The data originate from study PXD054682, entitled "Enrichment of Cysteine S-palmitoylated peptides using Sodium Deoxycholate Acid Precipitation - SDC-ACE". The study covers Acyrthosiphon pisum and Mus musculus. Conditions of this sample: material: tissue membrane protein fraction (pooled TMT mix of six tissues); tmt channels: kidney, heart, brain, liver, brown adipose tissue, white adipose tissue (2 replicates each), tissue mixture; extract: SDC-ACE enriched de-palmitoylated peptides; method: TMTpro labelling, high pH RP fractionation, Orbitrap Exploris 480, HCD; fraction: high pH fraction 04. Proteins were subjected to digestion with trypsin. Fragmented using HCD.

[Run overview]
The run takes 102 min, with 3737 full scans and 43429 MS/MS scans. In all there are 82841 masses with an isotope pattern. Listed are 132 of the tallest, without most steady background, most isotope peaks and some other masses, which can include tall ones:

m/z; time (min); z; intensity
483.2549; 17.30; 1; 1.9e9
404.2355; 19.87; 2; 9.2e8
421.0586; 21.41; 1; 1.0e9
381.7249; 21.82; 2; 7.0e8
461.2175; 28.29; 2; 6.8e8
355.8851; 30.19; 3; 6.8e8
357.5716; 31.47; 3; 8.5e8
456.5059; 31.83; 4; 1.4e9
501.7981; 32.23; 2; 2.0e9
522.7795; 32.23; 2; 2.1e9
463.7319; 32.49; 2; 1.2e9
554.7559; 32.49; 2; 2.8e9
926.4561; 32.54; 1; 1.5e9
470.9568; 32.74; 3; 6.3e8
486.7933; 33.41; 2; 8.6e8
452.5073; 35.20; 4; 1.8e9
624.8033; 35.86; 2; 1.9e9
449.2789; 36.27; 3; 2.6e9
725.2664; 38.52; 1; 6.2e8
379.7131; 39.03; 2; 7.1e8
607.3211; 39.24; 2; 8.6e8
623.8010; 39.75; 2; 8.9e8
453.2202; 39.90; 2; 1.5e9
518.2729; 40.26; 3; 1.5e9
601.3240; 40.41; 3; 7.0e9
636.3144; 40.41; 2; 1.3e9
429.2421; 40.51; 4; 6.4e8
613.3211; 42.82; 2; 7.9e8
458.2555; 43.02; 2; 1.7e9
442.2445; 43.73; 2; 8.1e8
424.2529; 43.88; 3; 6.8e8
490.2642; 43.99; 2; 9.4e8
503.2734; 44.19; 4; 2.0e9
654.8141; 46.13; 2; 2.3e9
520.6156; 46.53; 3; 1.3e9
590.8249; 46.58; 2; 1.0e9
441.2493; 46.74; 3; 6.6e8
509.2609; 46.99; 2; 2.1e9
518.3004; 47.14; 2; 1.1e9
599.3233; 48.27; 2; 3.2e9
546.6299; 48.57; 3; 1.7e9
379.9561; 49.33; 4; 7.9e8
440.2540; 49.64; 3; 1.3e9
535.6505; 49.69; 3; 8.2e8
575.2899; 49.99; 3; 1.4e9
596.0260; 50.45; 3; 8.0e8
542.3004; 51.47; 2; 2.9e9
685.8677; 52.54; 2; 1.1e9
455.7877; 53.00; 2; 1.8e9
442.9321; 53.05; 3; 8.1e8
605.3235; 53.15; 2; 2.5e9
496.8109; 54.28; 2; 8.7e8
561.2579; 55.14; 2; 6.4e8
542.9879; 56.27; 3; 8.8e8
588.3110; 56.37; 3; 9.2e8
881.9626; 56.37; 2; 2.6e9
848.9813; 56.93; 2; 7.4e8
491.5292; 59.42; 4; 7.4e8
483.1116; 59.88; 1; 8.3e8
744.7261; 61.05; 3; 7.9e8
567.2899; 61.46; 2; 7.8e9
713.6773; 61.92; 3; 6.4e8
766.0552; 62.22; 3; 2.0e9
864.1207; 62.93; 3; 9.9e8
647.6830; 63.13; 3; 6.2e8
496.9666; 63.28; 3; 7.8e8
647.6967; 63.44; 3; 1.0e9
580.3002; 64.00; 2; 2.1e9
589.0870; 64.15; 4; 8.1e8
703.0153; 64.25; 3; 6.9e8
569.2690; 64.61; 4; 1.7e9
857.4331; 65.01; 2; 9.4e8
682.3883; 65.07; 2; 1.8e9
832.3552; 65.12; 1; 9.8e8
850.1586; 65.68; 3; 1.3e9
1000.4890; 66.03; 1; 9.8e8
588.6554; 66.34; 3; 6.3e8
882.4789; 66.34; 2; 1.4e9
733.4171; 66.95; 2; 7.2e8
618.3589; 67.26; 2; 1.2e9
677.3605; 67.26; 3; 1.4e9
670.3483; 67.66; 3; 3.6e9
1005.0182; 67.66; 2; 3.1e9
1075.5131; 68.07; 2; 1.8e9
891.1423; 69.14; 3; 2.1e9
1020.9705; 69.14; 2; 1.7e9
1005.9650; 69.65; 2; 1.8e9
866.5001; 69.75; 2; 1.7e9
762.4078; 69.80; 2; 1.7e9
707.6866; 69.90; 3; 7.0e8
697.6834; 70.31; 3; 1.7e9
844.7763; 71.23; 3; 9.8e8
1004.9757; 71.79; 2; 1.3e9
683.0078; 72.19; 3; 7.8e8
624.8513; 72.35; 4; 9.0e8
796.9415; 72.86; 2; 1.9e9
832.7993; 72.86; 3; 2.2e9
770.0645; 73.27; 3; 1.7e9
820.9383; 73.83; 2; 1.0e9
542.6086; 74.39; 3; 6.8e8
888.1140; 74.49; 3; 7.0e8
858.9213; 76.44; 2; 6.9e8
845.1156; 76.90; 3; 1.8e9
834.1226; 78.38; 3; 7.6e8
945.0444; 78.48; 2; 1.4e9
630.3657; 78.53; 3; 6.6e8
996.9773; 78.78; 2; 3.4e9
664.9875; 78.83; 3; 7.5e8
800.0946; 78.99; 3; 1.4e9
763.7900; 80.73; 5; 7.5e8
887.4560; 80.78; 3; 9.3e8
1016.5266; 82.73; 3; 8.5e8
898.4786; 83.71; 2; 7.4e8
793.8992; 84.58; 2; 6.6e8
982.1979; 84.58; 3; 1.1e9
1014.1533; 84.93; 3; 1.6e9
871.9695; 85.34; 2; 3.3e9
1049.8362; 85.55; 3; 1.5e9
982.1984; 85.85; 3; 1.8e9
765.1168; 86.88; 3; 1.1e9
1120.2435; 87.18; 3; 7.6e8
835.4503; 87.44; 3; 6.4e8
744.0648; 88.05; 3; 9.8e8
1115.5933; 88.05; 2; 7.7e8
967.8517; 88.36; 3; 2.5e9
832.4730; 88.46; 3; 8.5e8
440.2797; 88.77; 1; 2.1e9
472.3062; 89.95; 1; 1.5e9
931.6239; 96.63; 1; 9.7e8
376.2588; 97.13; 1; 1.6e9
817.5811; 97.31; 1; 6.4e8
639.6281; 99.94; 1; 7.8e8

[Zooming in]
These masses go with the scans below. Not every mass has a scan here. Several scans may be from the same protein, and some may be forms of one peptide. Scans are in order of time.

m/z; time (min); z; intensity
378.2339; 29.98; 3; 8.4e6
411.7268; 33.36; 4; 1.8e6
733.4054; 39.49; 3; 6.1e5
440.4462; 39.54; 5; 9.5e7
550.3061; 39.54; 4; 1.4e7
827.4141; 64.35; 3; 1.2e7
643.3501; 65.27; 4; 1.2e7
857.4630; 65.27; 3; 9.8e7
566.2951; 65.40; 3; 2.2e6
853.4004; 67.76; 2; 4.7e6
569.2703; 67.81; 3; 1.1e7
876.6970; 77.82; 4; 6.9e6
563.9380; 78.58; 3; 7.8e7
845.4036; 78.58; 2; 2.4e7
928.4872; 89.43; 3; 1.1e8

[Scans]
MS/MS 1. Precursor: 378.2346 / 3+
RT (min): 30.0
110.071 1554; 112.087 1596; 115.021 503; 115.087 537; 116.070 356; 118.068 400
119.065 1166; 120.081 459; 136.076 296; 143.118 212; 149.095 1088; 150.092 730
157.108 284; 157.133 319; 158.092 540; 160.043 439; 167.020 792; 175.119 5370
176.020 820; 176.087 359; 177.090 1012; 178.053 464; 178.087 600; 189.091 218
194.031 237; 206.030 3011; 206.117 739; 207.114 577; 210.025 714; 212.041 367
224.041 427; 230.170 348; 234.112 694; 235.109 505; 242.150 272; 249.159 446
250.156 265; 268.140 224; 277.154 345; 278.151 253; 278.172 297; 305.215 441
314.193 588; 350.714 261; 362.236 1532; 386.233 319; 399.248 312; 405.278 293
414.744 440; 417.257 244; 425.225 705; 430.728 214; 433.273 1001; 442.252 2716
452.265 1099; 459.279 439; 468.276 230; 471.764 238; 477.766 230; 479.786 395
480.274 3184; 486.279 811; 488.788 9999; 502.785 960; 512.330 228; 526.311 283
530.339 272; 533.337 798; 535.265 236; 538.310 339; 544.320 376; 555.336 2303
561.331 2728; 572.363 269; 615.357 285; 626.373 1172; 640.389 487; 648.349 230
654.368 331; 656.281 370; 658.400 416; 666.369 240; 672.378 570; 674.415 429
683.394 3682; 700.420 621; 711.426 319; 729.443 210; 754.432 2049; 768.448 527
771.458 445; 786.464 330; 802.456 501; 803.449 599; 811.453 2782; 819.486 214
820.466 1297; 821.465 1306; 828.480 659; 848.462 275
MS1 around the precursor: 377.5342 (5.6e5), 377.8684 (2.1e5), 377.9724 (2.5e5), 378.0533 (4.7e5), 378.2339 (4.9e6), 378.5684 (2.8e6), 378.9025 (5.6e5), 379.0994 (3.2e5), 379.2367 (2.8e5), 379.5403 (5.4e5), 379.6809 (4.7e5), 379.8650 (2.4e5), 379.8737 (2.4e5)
First choice: (+304.21)-GAGALQRR (98%)
Marked peaks: 112.087 imm R-NH3, 157.108 y1-H2O, 158.092 y1-NH3, 175.119 y1, 242.150 GAL internal, 278.172 y4-NH3^2, 305.215 cleaved tag, 314.193 y2-NH3, 350.714 y6^2, 362.236 b1, 386.233 y7^2, 405.278 a2, 433.273 b2, 442.252 y3-NH3, 459.279 y3, 533.337 a4, 555.336 y4-NH3, 561.331 b4, 572.363 y4, 626.373 y5-NH3, 674.415 b5, 683.394 y6-NH3, 700.420 y6, 754.432 y7-NH3, 771.458 y7

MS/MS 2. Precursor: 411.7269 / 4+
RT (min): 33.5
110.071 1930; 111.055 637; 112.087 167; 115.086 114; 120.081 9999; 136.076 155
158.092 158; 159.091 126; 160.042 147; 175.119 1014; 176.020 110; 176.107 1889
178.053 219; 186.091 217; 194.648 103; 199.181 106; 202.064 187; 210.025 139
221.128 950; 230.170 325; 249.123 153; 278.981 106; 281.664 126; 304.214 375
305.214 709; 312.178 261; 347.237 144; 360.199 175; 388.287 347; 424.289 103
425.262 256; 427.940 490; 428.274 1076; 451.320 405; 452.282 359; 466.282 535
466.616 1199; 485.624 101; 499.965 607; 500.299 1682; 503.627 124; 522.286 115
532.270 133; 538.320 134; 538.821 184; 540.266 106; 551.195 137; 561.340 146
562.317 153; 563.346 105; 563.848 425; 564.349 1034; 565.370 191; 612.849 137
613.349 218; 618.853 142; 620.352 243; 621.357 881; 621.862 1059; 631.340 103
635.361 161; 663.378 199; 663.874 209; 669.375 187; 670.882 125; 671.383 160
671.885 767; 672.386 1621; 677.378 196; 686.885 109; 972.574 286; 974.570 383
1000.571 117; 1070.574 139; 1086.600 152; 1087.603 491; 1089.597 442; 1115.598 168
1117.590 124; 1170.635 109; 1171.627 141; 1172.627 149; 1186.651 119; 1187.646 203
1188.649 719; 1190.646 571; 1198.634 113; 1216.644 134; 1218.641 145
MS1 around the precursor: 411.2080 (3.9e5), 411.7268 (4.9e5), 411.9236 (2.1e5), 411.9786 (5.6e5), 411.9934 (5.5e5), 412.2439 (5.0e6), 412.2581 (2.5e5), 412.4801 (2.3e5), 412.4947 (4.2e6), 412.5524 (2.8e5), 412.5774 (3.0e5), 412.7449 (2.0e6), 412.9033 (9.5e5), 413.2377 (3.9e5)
First choice: (+304.21)-FLHENHHIHR (98%)
Marked peaks: 110.071 imm H, 112.087 imm R-NH3, 120.081 imm F, 158.092 y1-NH3, 175.119 y1, 281.664 y4^2, 305.214 cleaved tag, 312.178 y2, 424.289 a1, 425.262 y3, 452.282 b1, 540.266 y8^2, 562.317 y4, 565.370 b2

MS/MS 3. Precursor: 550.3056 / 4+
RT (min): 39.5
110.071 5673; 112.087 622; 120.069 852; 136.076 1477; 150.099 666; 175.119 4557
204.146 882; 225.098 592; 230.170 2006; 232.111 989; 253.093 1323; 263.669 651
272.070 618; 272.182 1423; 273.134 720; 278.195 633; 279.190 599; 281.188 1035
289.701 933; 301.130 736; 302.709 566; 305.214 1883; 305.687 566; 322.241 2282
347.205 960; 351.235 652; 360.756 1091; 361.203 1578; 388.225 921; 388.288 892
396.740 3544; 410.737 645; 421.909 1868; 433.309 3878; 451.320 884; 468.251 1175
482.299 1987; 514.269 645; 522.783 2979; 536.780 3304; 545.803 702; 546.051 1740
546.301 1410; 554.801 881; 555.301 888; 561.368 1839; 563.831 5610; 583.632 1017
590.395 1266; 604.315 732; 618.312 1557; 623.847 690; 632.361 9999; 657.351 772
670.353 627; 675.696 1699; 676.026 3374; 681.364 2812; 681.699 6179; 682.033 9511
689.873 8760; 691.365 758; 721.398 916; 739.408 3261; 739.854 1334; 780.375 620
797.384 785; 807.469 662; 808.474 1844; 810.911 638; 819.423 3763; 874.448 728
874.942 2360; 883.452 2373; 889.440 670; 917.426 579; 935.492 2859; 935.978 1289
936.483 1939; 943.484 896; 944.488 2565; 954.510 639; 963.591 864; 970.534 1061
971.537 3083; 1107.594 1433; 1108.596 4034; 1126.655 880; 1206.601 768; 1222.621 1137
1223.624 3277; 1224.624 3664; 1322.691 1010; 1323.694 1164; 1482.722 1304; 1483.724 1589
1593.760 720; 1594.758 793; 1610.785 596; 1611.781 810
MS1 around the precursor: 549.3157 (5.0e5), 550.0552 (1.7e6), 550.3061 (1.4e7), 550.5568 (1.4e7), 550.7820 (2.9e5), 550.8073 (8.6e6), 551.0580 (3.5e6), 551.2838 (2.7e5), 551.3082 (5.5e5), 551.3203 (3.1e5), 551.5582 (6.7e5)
First choice: K(+304.21)QC(+57.02)VDHYNEIK(+304.21)R (95%)
Marked peaks: 110.071 imm H, 112.087 imm R-NH3, 136.076 imm Y, 175.119 y1, 225.098 DH-CO internal, 253.093 DH internal, 272.182 b2-H2O^2, 273.134 HY-CO internal, 281.188 b2^2, 301.130 HY internal, 305.214 cleaved tag, 360.756 y3^2, 361.203 b3^2, 410.737 b4^2, 421.909 y7^3, 468.251 b5^2, 482.299 y5^2, 536.780 b6^2, 545.803 prec-H2O^4, 546.051 prec-NH3^4, 546.301 prec-NH3^4 M+1, 561.368 b2, 563.831 y6^2, 590.395 y2-NH3, 618.312 b7^2, 623.847 y7-NH3^2, 632.361 y7^2, 681.364 y8-NH3^2, 689.873 y8^2, 721.398 b3, 739.408 y9^2, 739.854 b9^2, 810.911 y10-NH3^2, 819.423 y10^2, 874.448 y11-H2O^2, 874.942 y11-NH3^2, 883.452 y11^2, 935.492 b5, 963.591 y5, 1126.655 y6

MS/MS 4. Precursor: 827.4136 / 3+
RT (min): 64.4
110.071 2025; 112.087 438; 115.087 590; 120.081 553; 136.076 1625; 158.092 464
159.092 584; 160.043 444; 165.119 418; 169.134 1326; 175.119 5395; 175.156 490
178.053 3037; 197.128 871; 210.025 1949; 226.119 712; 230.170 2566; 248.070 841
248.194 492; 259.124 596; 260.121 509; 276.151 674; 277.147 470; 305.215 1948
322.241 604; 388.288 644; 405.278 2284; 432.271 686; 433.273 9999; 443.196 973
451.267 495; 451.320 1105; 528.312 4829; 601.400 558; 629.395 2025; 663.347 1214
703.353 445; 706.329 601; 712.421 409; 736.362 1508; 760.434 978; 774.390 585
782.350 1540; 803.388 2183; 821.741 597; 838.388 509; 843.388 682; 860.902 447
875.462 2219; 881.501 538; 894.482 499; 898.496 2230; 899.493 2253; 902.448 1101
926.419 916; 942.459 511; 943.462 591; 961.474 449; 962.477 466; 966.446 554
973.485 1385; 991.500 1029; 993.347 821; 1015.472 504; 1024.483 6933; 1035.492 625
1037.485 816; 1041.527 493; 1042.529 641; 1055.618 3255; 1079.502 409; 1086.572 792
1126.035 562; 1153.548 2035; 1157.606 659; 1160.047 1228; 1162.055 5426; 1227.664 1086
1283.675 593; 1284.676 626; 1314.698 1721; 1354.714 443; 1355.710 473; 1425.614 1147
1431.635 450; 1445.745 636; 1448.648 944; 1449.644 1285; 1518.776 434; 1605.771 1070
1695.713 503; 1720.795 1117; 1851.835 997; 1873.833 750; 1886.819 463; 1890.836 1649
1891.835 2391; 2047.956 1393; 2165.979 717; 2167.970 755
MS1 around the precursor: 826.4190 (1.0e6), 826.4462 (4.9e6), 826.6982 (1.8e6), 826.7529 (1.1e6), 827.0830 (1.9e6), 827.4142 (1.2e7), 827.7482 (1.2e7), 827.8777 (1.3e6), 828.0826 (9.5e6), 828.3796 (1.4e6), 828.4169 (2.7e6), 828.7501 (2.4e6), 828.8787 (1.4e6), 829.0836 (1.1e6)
First choice: (+304.21)-QPVMDC(+57.02)MSGDGYK(+304.21)LDR (99%)
Marked peaks: 112.087 imm R-NH3, 136.076 imm Y, 158.092 y1-NH3, 169.134 PV-CO internal, 175.119 y1, 197.128 PV internal, 305.215 cleaved tag, 405.278 a1, 433.273 b1, 443.196 PVMD internal, 528.312 y6^2, 601.400 a3, 629.395 b3, 760.434 b4, 803.388 y11^2, 821.741 prec-NH3^3, 860.902 y12^2, 875.462 b5, 926.419 y13^2, 1015.472 y15-H2O^2, 1024.483 y15^2, 1035.492 b6, 1055.618 y6, 1227.664 y8, 1314.698 y9, 1425.614 b10, 1445.745 y10, 1605.771 y11, 1720.795 y12, 1851.835 y13, 2047.956 y15

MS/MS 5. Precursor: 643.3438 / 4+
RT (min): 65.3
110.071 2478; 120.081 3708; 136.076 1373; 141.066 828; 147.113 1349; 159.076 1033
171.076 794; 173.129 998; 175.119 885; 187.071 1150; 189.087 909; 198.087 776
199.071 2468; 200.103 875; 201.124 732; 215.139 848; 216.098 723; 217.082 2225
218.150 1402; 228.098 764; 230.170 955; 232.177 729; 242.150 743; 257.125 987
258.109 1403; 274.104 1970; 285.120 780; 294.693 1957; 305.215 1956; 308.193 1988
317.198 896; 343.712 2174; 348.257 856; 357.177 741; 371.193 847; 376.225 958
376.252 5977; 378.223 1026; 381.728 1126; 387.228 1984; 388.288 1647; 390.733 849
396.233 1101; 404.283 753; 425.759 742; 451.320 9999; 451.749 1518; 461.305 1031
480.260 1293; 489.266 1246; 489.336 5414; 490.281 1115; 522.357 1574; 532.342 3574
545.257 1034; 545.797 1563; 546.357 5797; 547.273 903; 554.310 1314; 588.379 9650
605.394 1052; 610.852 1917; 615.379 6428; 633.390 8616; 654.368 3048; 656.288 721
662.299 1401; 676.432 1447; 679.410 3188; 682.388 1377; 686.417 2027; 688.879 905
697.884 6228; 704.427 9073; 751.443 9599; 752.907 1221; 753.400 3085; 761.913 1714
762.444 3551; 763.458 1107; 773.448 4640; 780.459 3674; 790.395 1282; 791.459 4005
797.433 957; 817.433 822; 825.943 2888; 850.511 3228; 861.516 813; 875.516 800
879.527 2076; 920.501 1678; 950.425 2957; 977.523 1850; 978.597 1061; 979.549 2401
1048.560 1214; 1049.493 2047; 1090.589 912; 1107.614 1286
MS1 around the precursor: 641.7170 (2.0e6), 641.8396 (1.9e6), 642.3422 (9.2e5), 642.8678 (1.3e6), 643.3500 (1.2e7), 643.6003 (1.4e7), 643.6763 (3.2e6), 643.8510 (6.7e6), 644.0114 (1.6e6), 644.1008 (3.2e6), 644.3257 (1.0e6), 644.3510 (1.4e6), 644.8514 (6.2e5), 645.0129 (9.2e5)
First choice: (+304.21)-AIGSASEGAQSSLQEVYHK(+304.21) (90%)
Marked peaks: 110.071 imm H, 136.076 imm Y, 141.066 SA-H2O internal, 159.076 SA internal, 173.129 SL-CO internal, 187.071 EG internal, 189.087 SE-CO internal, 198.087 QS-H2O internal, 199.071 SE-H2O internal, 200.103 AQ internal, 201.124 SL internal, 216.098 QS internal, 217.082 SE internal, 242.150 LQ internal, 257.125 GAQ internal, 258.109 QE internal, 274.104 SEG internal, 294.693 y2^2, 305.215 cleaved tag, 348.257 a1, 357.177 QEV internal, 371.193 LQE internal, 376.225 y3^2, 376.252 b1, 425.759 y4^2, 451.320 y1, 489.336 b2, 490.281 y5^2, 545.797 y6-NH3^2, 546.357 b3, 554.310 y6^2, 588.379 y2, 605.394 a4, 610.852 y7^2, 615.379 b4-H2O, 633.390 b4, 654.368 y8^2, 676.432 a5, 686.417 b5-H2O, 688.879 y9-H2O^2, 697.884 y9^2, 704.427 b5, 751.443 y3, 752.907 y10-H2O^2, 753.400 y10-NH3^2, 761.913 y10^2, 773.448 b6-H2O, 791.459 b6, 797.433 y11^2, 817.433 y12-NH3^2, 825.943 y12^2, 850.511 y4, 920.501 b7, 977.523 b8, 979.549 y5, 1048.560 b9, 1090.589 y6-NH3, 1107.614 y6

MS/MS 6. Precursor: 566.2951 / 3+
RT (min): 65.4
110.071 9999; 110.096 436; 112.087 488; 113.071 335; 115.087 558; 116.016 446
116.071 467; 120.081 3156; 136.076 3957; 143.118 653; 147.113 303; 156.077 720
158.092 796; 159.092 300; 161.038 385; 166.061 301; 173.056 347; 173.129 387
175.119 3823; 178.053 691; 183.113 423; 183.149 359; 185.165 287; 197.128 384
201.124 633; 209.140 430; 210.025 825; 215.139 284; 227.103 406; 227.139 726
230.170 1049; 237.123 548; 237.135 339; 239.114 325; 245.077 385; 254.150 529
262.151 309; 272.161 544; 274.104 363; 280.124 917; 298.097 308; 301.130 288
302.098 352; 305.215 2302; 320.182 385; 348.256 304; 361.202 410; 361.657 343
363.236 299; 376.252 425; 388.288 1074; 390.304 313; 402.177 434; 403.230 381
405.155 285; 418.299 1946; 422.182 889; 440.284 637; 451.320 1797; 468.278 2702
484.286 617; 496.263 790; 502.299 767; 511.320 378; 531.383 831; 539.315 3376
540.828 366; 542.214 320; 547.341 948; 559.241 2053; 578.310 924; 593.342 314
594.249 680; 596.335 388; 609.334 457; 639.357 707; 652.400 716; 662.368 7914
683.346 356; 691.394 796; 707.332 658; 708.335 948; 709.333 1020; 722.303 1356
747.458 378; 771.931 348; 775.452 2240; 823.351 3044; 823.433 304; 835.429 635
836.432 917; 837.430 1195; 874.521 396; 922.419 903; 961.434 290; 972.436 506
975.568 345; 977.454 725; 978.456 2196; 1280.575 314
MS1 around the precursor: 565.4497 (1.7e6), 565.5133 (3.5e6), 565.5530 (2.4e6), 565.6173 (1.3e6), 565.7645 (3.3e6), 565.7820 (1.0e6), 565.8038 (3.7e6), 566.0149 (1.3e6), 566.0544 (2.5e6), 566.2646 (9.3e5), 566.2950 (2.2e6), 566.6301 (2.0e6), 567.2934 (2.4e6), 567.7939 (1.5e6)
First choice: (+304.21)-LEDIVTYHC(+57.02)SR (99%)
Marked peaks: 110.071 imm H, 112.087 imm R-NH3, 136.076 imm Y, 158.092 y1-NH3, 173.129 VT-CO internal, 175.119 y1, 183.113 VT-H2O internal, 201.124 VT internal, 245.077 ED internal, 262.151 y2, 280.124 y4^2, 298.097 HC(+57.02) internal, 301.130 YH internal, 305.215 cleaved tag, 361.657 y5^2, 390.304 a1, 402.177 TYH internal, 405.155 y3-NH3, 418.299 b1, 422.182 y3, 542.214 y4-NH3, 547.341 b2, 559.241 y4, 662.368 b3, 722.303 y5, 747.458 a4, 775.452 b4, 823.351 y6, 874.521 b5, 922.419 y7, 975.568 b6

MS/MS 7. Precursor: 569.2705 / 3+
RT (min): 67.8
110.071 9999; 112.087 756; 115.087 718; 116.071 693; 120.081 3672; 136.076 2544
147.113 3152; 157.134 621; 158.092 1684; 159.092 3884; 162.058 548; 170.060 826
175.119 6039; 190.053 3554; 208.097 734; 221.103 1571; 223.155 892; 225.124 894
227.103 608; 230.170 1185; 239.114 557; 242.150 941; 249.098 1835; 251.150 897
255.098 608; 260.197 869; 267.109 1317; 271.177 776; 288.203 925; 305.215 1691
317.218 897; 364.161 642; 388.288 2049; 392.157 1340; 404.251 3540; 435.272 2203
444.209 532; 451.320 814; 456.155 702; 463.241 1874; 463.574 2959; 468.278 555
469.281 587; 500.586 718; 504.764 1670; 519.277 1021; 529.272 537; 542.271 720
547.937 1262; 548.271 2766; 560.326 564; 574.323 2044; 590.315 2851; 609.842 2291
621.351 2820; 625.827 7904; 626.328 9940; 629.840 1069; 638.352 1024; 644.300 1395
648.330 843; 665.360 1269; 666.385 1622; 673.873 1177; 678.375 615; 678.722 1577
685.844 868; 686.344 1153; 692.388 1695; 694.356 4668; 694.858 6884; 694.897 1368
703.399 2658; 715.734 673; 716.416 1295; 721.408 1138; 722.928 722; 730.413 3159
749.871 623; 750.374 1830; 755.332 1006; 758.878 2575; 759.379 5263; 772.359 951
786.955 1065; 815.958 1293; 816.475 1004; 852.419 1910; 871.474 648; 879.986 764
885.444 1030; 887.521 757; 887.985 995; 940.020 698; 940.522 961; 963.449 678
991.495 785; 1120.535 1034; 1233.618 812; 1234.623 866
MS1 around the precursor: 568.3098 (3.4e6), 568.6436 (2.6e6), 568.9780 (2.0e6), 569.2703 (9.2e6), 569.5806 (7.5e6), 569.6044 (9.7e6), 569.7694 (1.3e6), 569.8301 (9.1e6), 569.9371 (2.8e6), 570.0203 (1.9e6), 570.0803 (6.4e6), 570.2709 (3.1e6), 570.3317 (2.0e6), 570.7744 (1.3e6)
First choice: (+42.01)-M(+15.99)EHLERC(+57.02)AWFLR (99%)
Marked peaks: 110.071 imm H, 112.087 imm R-NH3, 120.081 imm F, 158.092 y1-NH3, 159.092 imm W, 162.058 a1, 175.119 y1, 190.053 b1, 255.098 b2-CH4SO, 271.177 y2-NH3, 288.203 y2, 392.157 b3-CH4SO, 435.272 y3, 456.155 b3, 463.241 y10^3, 463.574 y10^3 M+1, 504.764 y7^2, 547.937 prec-CH4SO^3, 621.351 y4, 625.827 y9^2, 626.328 y9^2 M+1, 685.844 y10-NH3^2, 686.344 y10-NH3^2 M+1, 692.388 y5, 694.356 y10^2, 694.858 y10^2 M+1, 749.871 y11-H2O^2, 758.878 y11^2, 852.419 y6, 991.495 y7-NH3, 1120.535 y8-NH3, 1233.618 y9-NH3, 1234.623 y9-NH3 M+1

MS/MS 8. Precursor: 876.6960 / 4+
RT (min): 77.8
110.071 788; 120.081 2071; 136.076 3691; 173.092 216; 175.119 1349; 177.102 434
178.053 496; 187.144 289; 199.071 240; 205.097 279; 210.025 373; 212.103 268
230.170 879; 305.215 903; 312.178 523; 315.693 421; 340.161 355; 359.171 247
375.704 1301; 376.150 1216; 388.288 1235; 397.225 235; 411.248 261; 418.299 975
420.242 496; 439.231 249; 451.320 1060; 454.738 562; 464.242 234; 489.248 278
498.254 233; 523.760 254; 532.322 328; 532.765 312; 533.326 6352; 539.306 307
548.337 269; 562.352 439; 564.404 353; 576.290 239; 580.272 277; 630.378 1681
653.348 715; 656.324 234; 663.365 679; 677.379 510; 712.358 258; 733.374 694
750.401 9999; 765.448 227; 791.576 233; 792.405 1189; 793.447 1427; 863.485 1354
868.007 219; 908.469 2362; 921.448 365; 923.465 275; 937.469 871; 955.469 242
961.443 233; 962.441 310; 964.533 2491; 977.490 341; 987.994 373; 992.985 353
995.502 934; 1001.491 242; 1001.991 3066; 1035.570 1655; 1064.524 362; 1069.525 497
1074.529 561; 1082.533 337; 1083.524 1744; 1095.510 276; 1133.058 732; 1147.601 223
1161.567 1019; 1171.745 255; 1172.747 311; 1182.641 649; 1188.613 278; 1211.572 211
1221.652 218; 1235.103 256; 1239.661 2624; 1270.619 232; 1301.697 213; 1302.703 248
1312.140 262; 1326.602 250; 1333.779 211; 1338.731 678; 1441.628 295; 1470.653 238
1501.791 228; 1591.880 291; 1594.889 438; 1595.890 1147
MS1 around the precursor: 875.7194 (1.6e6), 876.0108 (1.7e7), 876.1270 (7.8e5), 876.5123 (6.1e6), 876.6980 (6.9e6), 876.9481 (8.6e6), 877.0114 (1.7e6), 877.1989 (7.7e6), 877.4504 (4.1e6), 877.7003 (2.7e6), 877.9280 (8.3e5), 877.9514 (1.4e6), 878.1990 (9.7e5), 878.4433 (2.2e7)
First choice: (+304.21)-LDPYDSSEDDK(+304.21)EYVGFATLPNQVHR (99%)
Marked peaks: 110.071 imm H, 120.081 imm F, 136.076 imm Y, 173.092 AT internal, 175.119 y1, 177.102 GF-CO internal, 205.097 GF internal, 212.103 PN internal, 305.215 cleaved tag, 312.178 y2, 340.161 PNQ internal, 375.704 y6^2, 376.150 DPY internal, 411.248 y3, 418.299 b1, 439.231 PNQV internal, 533.326 b2, 539.306 y4, 548.337 DK(+304.21) internal, 562.352 K(+304.21)E internal, 576.290 PNQVH internal, 630.378 b3, 653.348 y5, 663.365 DDK(+304.21) internal, 677.379 DK(+304.21)E internal, 733.374 y6-NH3, 750.401 y6, 765.448 a4, 792.405 EDDK(+304.21) internal, 793.447 b4, 863.485 y7, 908.469 b5, 937.469 b11^2, 964.533 y8, 977.490 b6-H2O, 992.985 b12-H2O^2, 995.502 b6, 1001.991 b12^2, 1035.570 y9, 1064.524 b7-H2O, 1082.533 b7, 1083.524 b13^2, 1133.058 b14^2, 1161.567 b15^2, 1182.641 y10, 1211.572 b8, 1221.652 y11-H2O, 1235.103 b16^2, 1239.661 y11, 1270.619 b17^2, 1312.140 b18-H2O^2, 1326.602 b9, 1338.731 y12, 1441.628 b10, 1501.791 y13

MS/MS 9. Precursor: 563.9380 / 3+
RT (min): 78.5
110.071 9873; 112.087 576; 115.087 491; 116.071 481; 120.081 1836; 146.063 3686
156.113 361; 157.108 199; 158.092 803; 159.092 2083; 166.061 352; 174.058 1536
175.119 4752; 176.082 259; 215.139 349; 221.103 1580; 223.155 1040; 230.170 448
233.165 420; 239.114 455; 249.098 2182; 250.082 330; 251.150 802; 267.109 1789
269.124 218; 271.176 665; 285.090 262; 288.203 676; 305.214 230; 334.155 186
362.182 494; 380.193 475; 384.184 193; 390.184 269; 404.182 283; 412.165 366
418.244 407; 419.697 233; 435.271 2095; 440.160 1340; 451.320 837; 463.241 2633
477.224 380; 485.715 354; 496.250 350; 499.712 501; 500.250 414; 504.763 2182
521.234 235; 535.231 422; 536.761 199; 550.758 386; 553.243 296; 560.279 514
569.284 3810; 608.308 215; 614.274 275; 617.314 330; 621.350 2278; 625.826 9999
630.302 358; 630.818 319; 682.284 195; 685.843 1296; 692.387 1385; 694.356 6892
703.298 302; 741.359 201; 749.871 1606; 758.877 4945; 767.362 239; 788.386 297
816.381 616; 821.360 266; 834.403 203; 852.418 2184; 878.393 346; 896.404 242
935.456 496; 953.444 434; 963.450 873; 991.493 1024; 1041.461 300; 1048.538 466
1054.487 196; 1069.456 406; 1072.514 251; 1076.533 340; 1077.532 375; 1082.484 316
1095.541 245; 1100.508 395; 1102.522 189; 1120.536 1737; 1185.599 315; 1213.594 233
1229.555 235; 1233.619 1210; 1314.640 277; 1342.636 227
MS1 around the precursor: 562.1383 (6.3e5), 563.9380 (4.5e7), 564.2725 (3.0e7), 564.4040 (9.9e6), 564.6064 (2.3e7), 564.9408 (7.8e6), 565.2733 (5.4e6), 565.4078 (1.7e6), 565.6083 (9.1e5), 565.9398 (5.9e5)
Against scan 7, the neutral mass is about 16.00 Da lighter. The peaks in common include that scan's y4, y5, y6, y7^2, y9^2, y10^2, y10^3 and y11^2. Shifted by that mass: scan 7's b1 to 174.058, b3 to 440.160.
First choice: (+42.01)-MEHLERC(+57.02)AWFLR (99%)
Marked peaks: 110.071 imm H, 112.087 imm R-NH3, 120.081 imm F, 146.063 a1, 157.108 y1-H2O, 158.092 y1-NH3, 159.092 imm W, 174.058 b1, 175.119 y1, 223.155 HL-CO internal, 239.114 EH-CO internal, 249.098 EH-H2O internal, 251.150 HL internal, 267.109 EH internal, 271.176 y2-NH3, 285.090 b2-H2O, 288.203 y2, 334.155 WF internal, 362.182 EHL-H2O internal, 380.193 EHL internal, 412.165 a3, 418.244 y3-NH3, 419.697 b6^2, 435.271 y3, 440.160 b3, 463.241 y10^3, 496.250 y7-NH3^2, 499.712 b7^2, 504.763 y7^2, 535.231 b8^2, 553.243 b4, 560.279 y8-H2O^2, 569.284 y8^2, 617.314 y9-NH3^2, 621.350 y4, 625.826 y9^2, 682.284 b5, 685.843 y10-NH3^2, 692.387 y5, 694.356 y10^2, 749.871 y11-H2O^2, 758.877 y11^2, 821.360 b6-NH3, 852.418 y6, 991.493 y7-NH3, 1041.461 a8, 1069.456 b8, 1120.536 y8-NH3, 1233.619 y9-NH3

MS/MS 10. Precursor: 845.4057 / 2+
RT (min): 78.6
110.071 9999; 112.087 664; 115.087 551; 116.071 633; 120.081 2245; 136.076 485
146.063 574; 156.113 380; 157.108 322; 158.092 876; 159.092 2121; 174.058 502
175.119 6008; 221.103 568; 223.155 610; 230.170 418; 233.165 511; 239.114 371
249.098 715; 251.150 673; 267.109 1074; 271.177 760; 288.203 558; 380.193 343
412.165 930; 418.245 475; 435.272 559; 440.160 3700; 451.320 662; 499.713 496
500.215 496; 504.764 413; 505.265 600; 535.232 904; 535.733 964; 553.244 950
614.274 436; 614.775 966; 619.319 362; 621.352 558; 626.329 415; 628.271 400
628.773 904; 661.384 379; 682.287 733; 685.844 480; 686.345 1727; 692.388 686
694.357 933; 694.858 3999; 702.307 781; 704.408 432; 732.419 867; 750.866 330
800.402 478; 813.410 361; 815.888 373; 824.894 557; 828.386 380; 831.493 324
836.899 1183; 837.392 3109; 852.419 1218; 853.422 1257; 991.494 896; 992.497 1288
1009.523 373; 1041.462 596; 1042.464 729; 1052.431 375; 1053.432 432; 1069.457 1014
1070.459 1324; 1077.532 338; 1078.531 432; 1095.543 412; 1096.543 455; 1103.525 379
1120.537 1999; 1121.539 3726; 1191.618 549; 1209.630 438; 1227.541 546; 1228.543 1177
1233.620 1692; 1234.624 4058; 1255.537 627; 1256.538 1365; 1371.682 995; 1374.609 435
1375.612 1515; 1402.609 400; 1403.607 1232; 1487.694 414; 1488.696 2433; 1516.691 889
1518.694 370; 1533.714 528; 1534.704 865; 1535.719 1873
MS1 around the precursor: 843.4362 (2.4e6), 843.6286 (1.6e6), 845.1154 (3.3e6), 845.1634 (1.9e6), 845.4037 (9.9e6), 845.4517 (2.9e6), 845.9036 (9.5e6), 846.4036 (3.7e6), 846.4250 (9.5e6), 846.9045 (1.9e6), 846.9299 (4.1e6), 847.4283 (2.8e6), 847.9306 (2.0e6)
Same neutral mass as scan 9, in a different charge state and at about the same time. The peaks in common include that scan's y1, y2, y3, y4, y5, y6, y7^2 and y10^2.
First choice: (+42.01)-MEHLERC(+57.02)AWFLR (99%)
Marked peaks: 110.071 imm H, 112.087 imm R-NH3, 120.081 imm F, 146.063 a1, 157.108 y1-H2O, 158.092 y1-NH3, 159.092 imm W, 174.058 b1, 175.119 y1, 223.155 HL-CO internal, 239.114 EH-CO internal, 249.098 EH-H2O internal, 251.150 HL internal, 267.109 EH internal, 271.177 y2-NH3, 288.203 y2, 380.193 EHL internal, 412.165 a3, 418.245 y3-NH3, 435.272 y3, 440.160 b3, 499.713 b7^2, 500.215 b7^2 M+1, 504.764 y7^2, 535.232 b8^2, 535.733 b8^2 M+1, 553.244 b4, 621.352 y4, 628.271 b9^2, 682.287 b5, 685.844 y10-NH3^2, 692.388 y5, 694.357 y10^2, 852.419 y6, 853.422 y6 M+1, 991.494 y7-NH3, 1041.462 a8, 1042.464 a8 M+1, 1052.431 b8-NH3, 1053.432 b8-NH3 M+1, 1069.457 b8, 1070.459 b8 M+1, 1120.537 y8-NH3, 1227.541 a9, 1233.620 y9-NH3, 1255.537 b9, 1374.609 a10, 1402.609 b10
Probable co-eluting peptide: (+304.21)-NLEAVETLGSTSTIC(+57.02)SDK(+304.21) (3+, m/z 845.12): 451.320 y1, 661.384 b3, 732.419 b4, 813.410 y4, 831.493 b5

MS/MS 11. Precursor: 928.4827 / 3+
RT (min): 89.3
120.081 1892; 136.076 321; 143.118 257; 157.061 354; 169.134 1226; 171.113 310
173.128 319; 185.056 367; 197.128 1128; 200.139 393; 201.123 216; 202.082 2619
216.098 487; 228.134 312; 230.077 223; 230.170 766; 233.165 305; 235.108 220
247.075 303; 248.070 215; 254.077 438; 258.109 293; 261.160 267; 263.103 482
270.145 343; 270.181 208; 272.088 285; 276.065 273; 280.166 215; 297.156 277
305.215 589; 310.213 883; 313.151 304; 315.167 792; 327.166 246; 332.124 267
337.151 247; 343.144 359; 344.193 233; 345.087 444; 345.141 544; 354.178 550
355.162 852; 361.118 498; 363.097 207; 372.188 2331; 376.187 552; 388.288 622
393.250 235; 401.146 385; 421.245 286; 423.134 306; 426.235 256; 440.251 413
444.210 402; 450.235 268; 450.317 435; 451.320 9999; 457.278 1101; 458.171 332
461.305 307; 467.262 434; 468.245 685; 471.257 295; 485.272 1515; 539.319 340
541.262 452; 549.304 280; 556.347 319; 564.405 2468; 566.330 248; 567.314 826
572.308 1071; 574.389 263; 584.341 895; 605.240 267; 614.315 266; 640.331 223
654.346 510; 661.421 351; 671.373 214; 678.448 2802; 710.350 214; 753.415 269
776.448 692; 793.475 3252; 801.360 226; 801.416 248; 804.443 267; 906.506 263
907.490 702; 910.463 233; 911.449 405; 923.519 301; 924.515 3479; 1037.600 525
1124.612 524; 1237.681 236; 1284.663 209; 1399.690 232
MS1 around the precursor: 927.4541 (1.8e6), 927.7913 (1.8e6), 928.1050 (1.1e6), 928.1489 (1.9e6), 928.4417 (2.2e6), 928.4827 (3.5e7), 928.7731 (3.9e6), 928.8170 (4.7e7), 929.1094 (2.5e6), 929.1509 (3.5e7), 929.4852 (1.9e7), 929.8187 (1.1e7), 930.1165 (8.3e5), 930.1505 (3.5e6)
First choice: SNIGIVSQEPVLFDC(+57.02)SIMDNIK(+304.21) (99%)
Marked peaks: 120.081 imm F, 143.118 IG-CO internal, 169.134 PV-CO internal, 171.113 IG internal, 173.128 SI-CO internal, 185.056 b2-NH3, 197.128 PV internal, 200.139 NI-CO internal, 201.123 SI internal, 202.082 b2, 216.098 SQ internal, 228.134 NI internal, 230.077 DN internal, 233.165 LF-CO internal, 235.108 FD-CO internal, 247.075 MD internal, 248.070 C(+57.02)S internal, 258.109 QE internal, 261.160 LF internal, 263.103 FD internal, 270.181 GIV internal, 276.065 DC(+57.02) internal, 297.156 b3-H2O, 305.215 cleaved tag, 310.213 PVL internal, 315.167 b3, 344.193 a4, 345.087 DC(+57.02)S-H2O internal, 345.141 SQE internal, 354.178 b4-H2O, 355.162 b4-NH3, 361.118 MDN internal, 363.097 DC(+57.02)S internal, 372.188 b4, 376.187 LFD internal, 423.134 FDC(+57.02) internal, 444.210 VSQE internal, 451.320 y1, 457.278 a5, 467.262 b5-H2O, 468.245 b5-NH3, 485.272 b5, 556.347 a6, 564.405 y2, 566.330 b6-H2O, 567.314 b6-NH3, 572.308 PVLFD internal, 584.341 b6, 654.346 b7-NH3, 661.421 y3-NH3, 671.373 b7, 678.448 y3, 776.448 y4-NH3, 793.475 y4, 906.506 y5-H2O, 907.490 y5-NH3, 910.463 b9-H2O, 911.449 b9-NH3, 924.515 y5, 1037.600 y6, 1237.681 b12, 1284.663 y8, 1399.690 y9

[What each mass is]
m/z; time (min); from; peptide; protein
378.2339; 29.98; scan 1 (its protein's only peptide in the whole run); (+304.21)-GAGALQRR; Agap2 (rests on one peptide)
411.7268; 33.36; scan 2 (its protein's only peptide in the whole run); (+304.21)-FLHENHHIHR; Irak4 (rests on one peptide)
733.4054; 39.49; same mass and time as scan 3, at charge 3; K(+304.21)QC(+57.02)VDHYNEIK(+304.21)R; Ndufa10
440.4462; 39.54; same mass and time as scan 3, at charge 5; K(+304.21)QC(+57.02)VDHYNEIK(+304.21)R; Ndufa10
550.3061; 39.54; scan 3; K(+304.21)QC(+57.02)VDHYNEIK(+304.21)R; Ndufa10
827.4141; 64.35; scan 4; (+304.21)-QPVMDC(+57.02)MSGDGYK(+304.21)LDR; Abcb11
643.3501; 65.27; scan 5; (+304.21)-AIGSASEGAQSSLQEVYHK(+304.21); Psma5
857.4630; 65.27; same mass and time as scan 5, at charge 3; (+304.21)-AIGSASEGAQSSLQEVYHK(+304.21); Psma5
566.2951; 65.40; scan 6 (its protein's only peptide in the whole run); (+304.21)-LEDIVTYHC(+57.02)SR; Cfb (rests on one peptide)
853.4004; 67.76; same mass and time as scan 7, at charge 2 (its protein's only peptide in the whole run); (+42.01)-M(+15.99)EHLERC(+57.02)AWFLR; Fitm2 (rests on one peptide)
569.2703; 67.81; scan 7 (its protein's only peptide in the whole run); (+42.01)-M(+15.99)EHLERC(+57.02)AWFLR; Fitm2 (rests on one peptide)
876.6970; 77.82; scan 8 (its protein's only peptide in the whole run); (+304.21)-LDPYDSSEDDK(+304.21)EYVGFATLPNQVHR; Septin4 (rests on one peptide)
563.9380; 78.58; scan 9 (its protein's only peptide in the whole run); (+42.01)-MEHLERC(+57.02)AWFLR; Fitm2 (rests on one peptide)
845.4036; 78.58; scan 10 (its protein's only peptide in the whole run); (+42.01)-MEHLERC(+57.02)AWFLR; Fitm2 (rests on one peptide)
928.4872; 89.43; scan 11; SNIGIVSQEPVLFDC(+57.02)SIMDNIK(+304.21); Abcb11

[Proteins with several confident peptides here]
- Scans 4 and 11: 2 peptides of Bile salt export pump (Abcb11, Q9QY30). These scans cover residues 400-415 and 1154-1175 of its 1321 residues.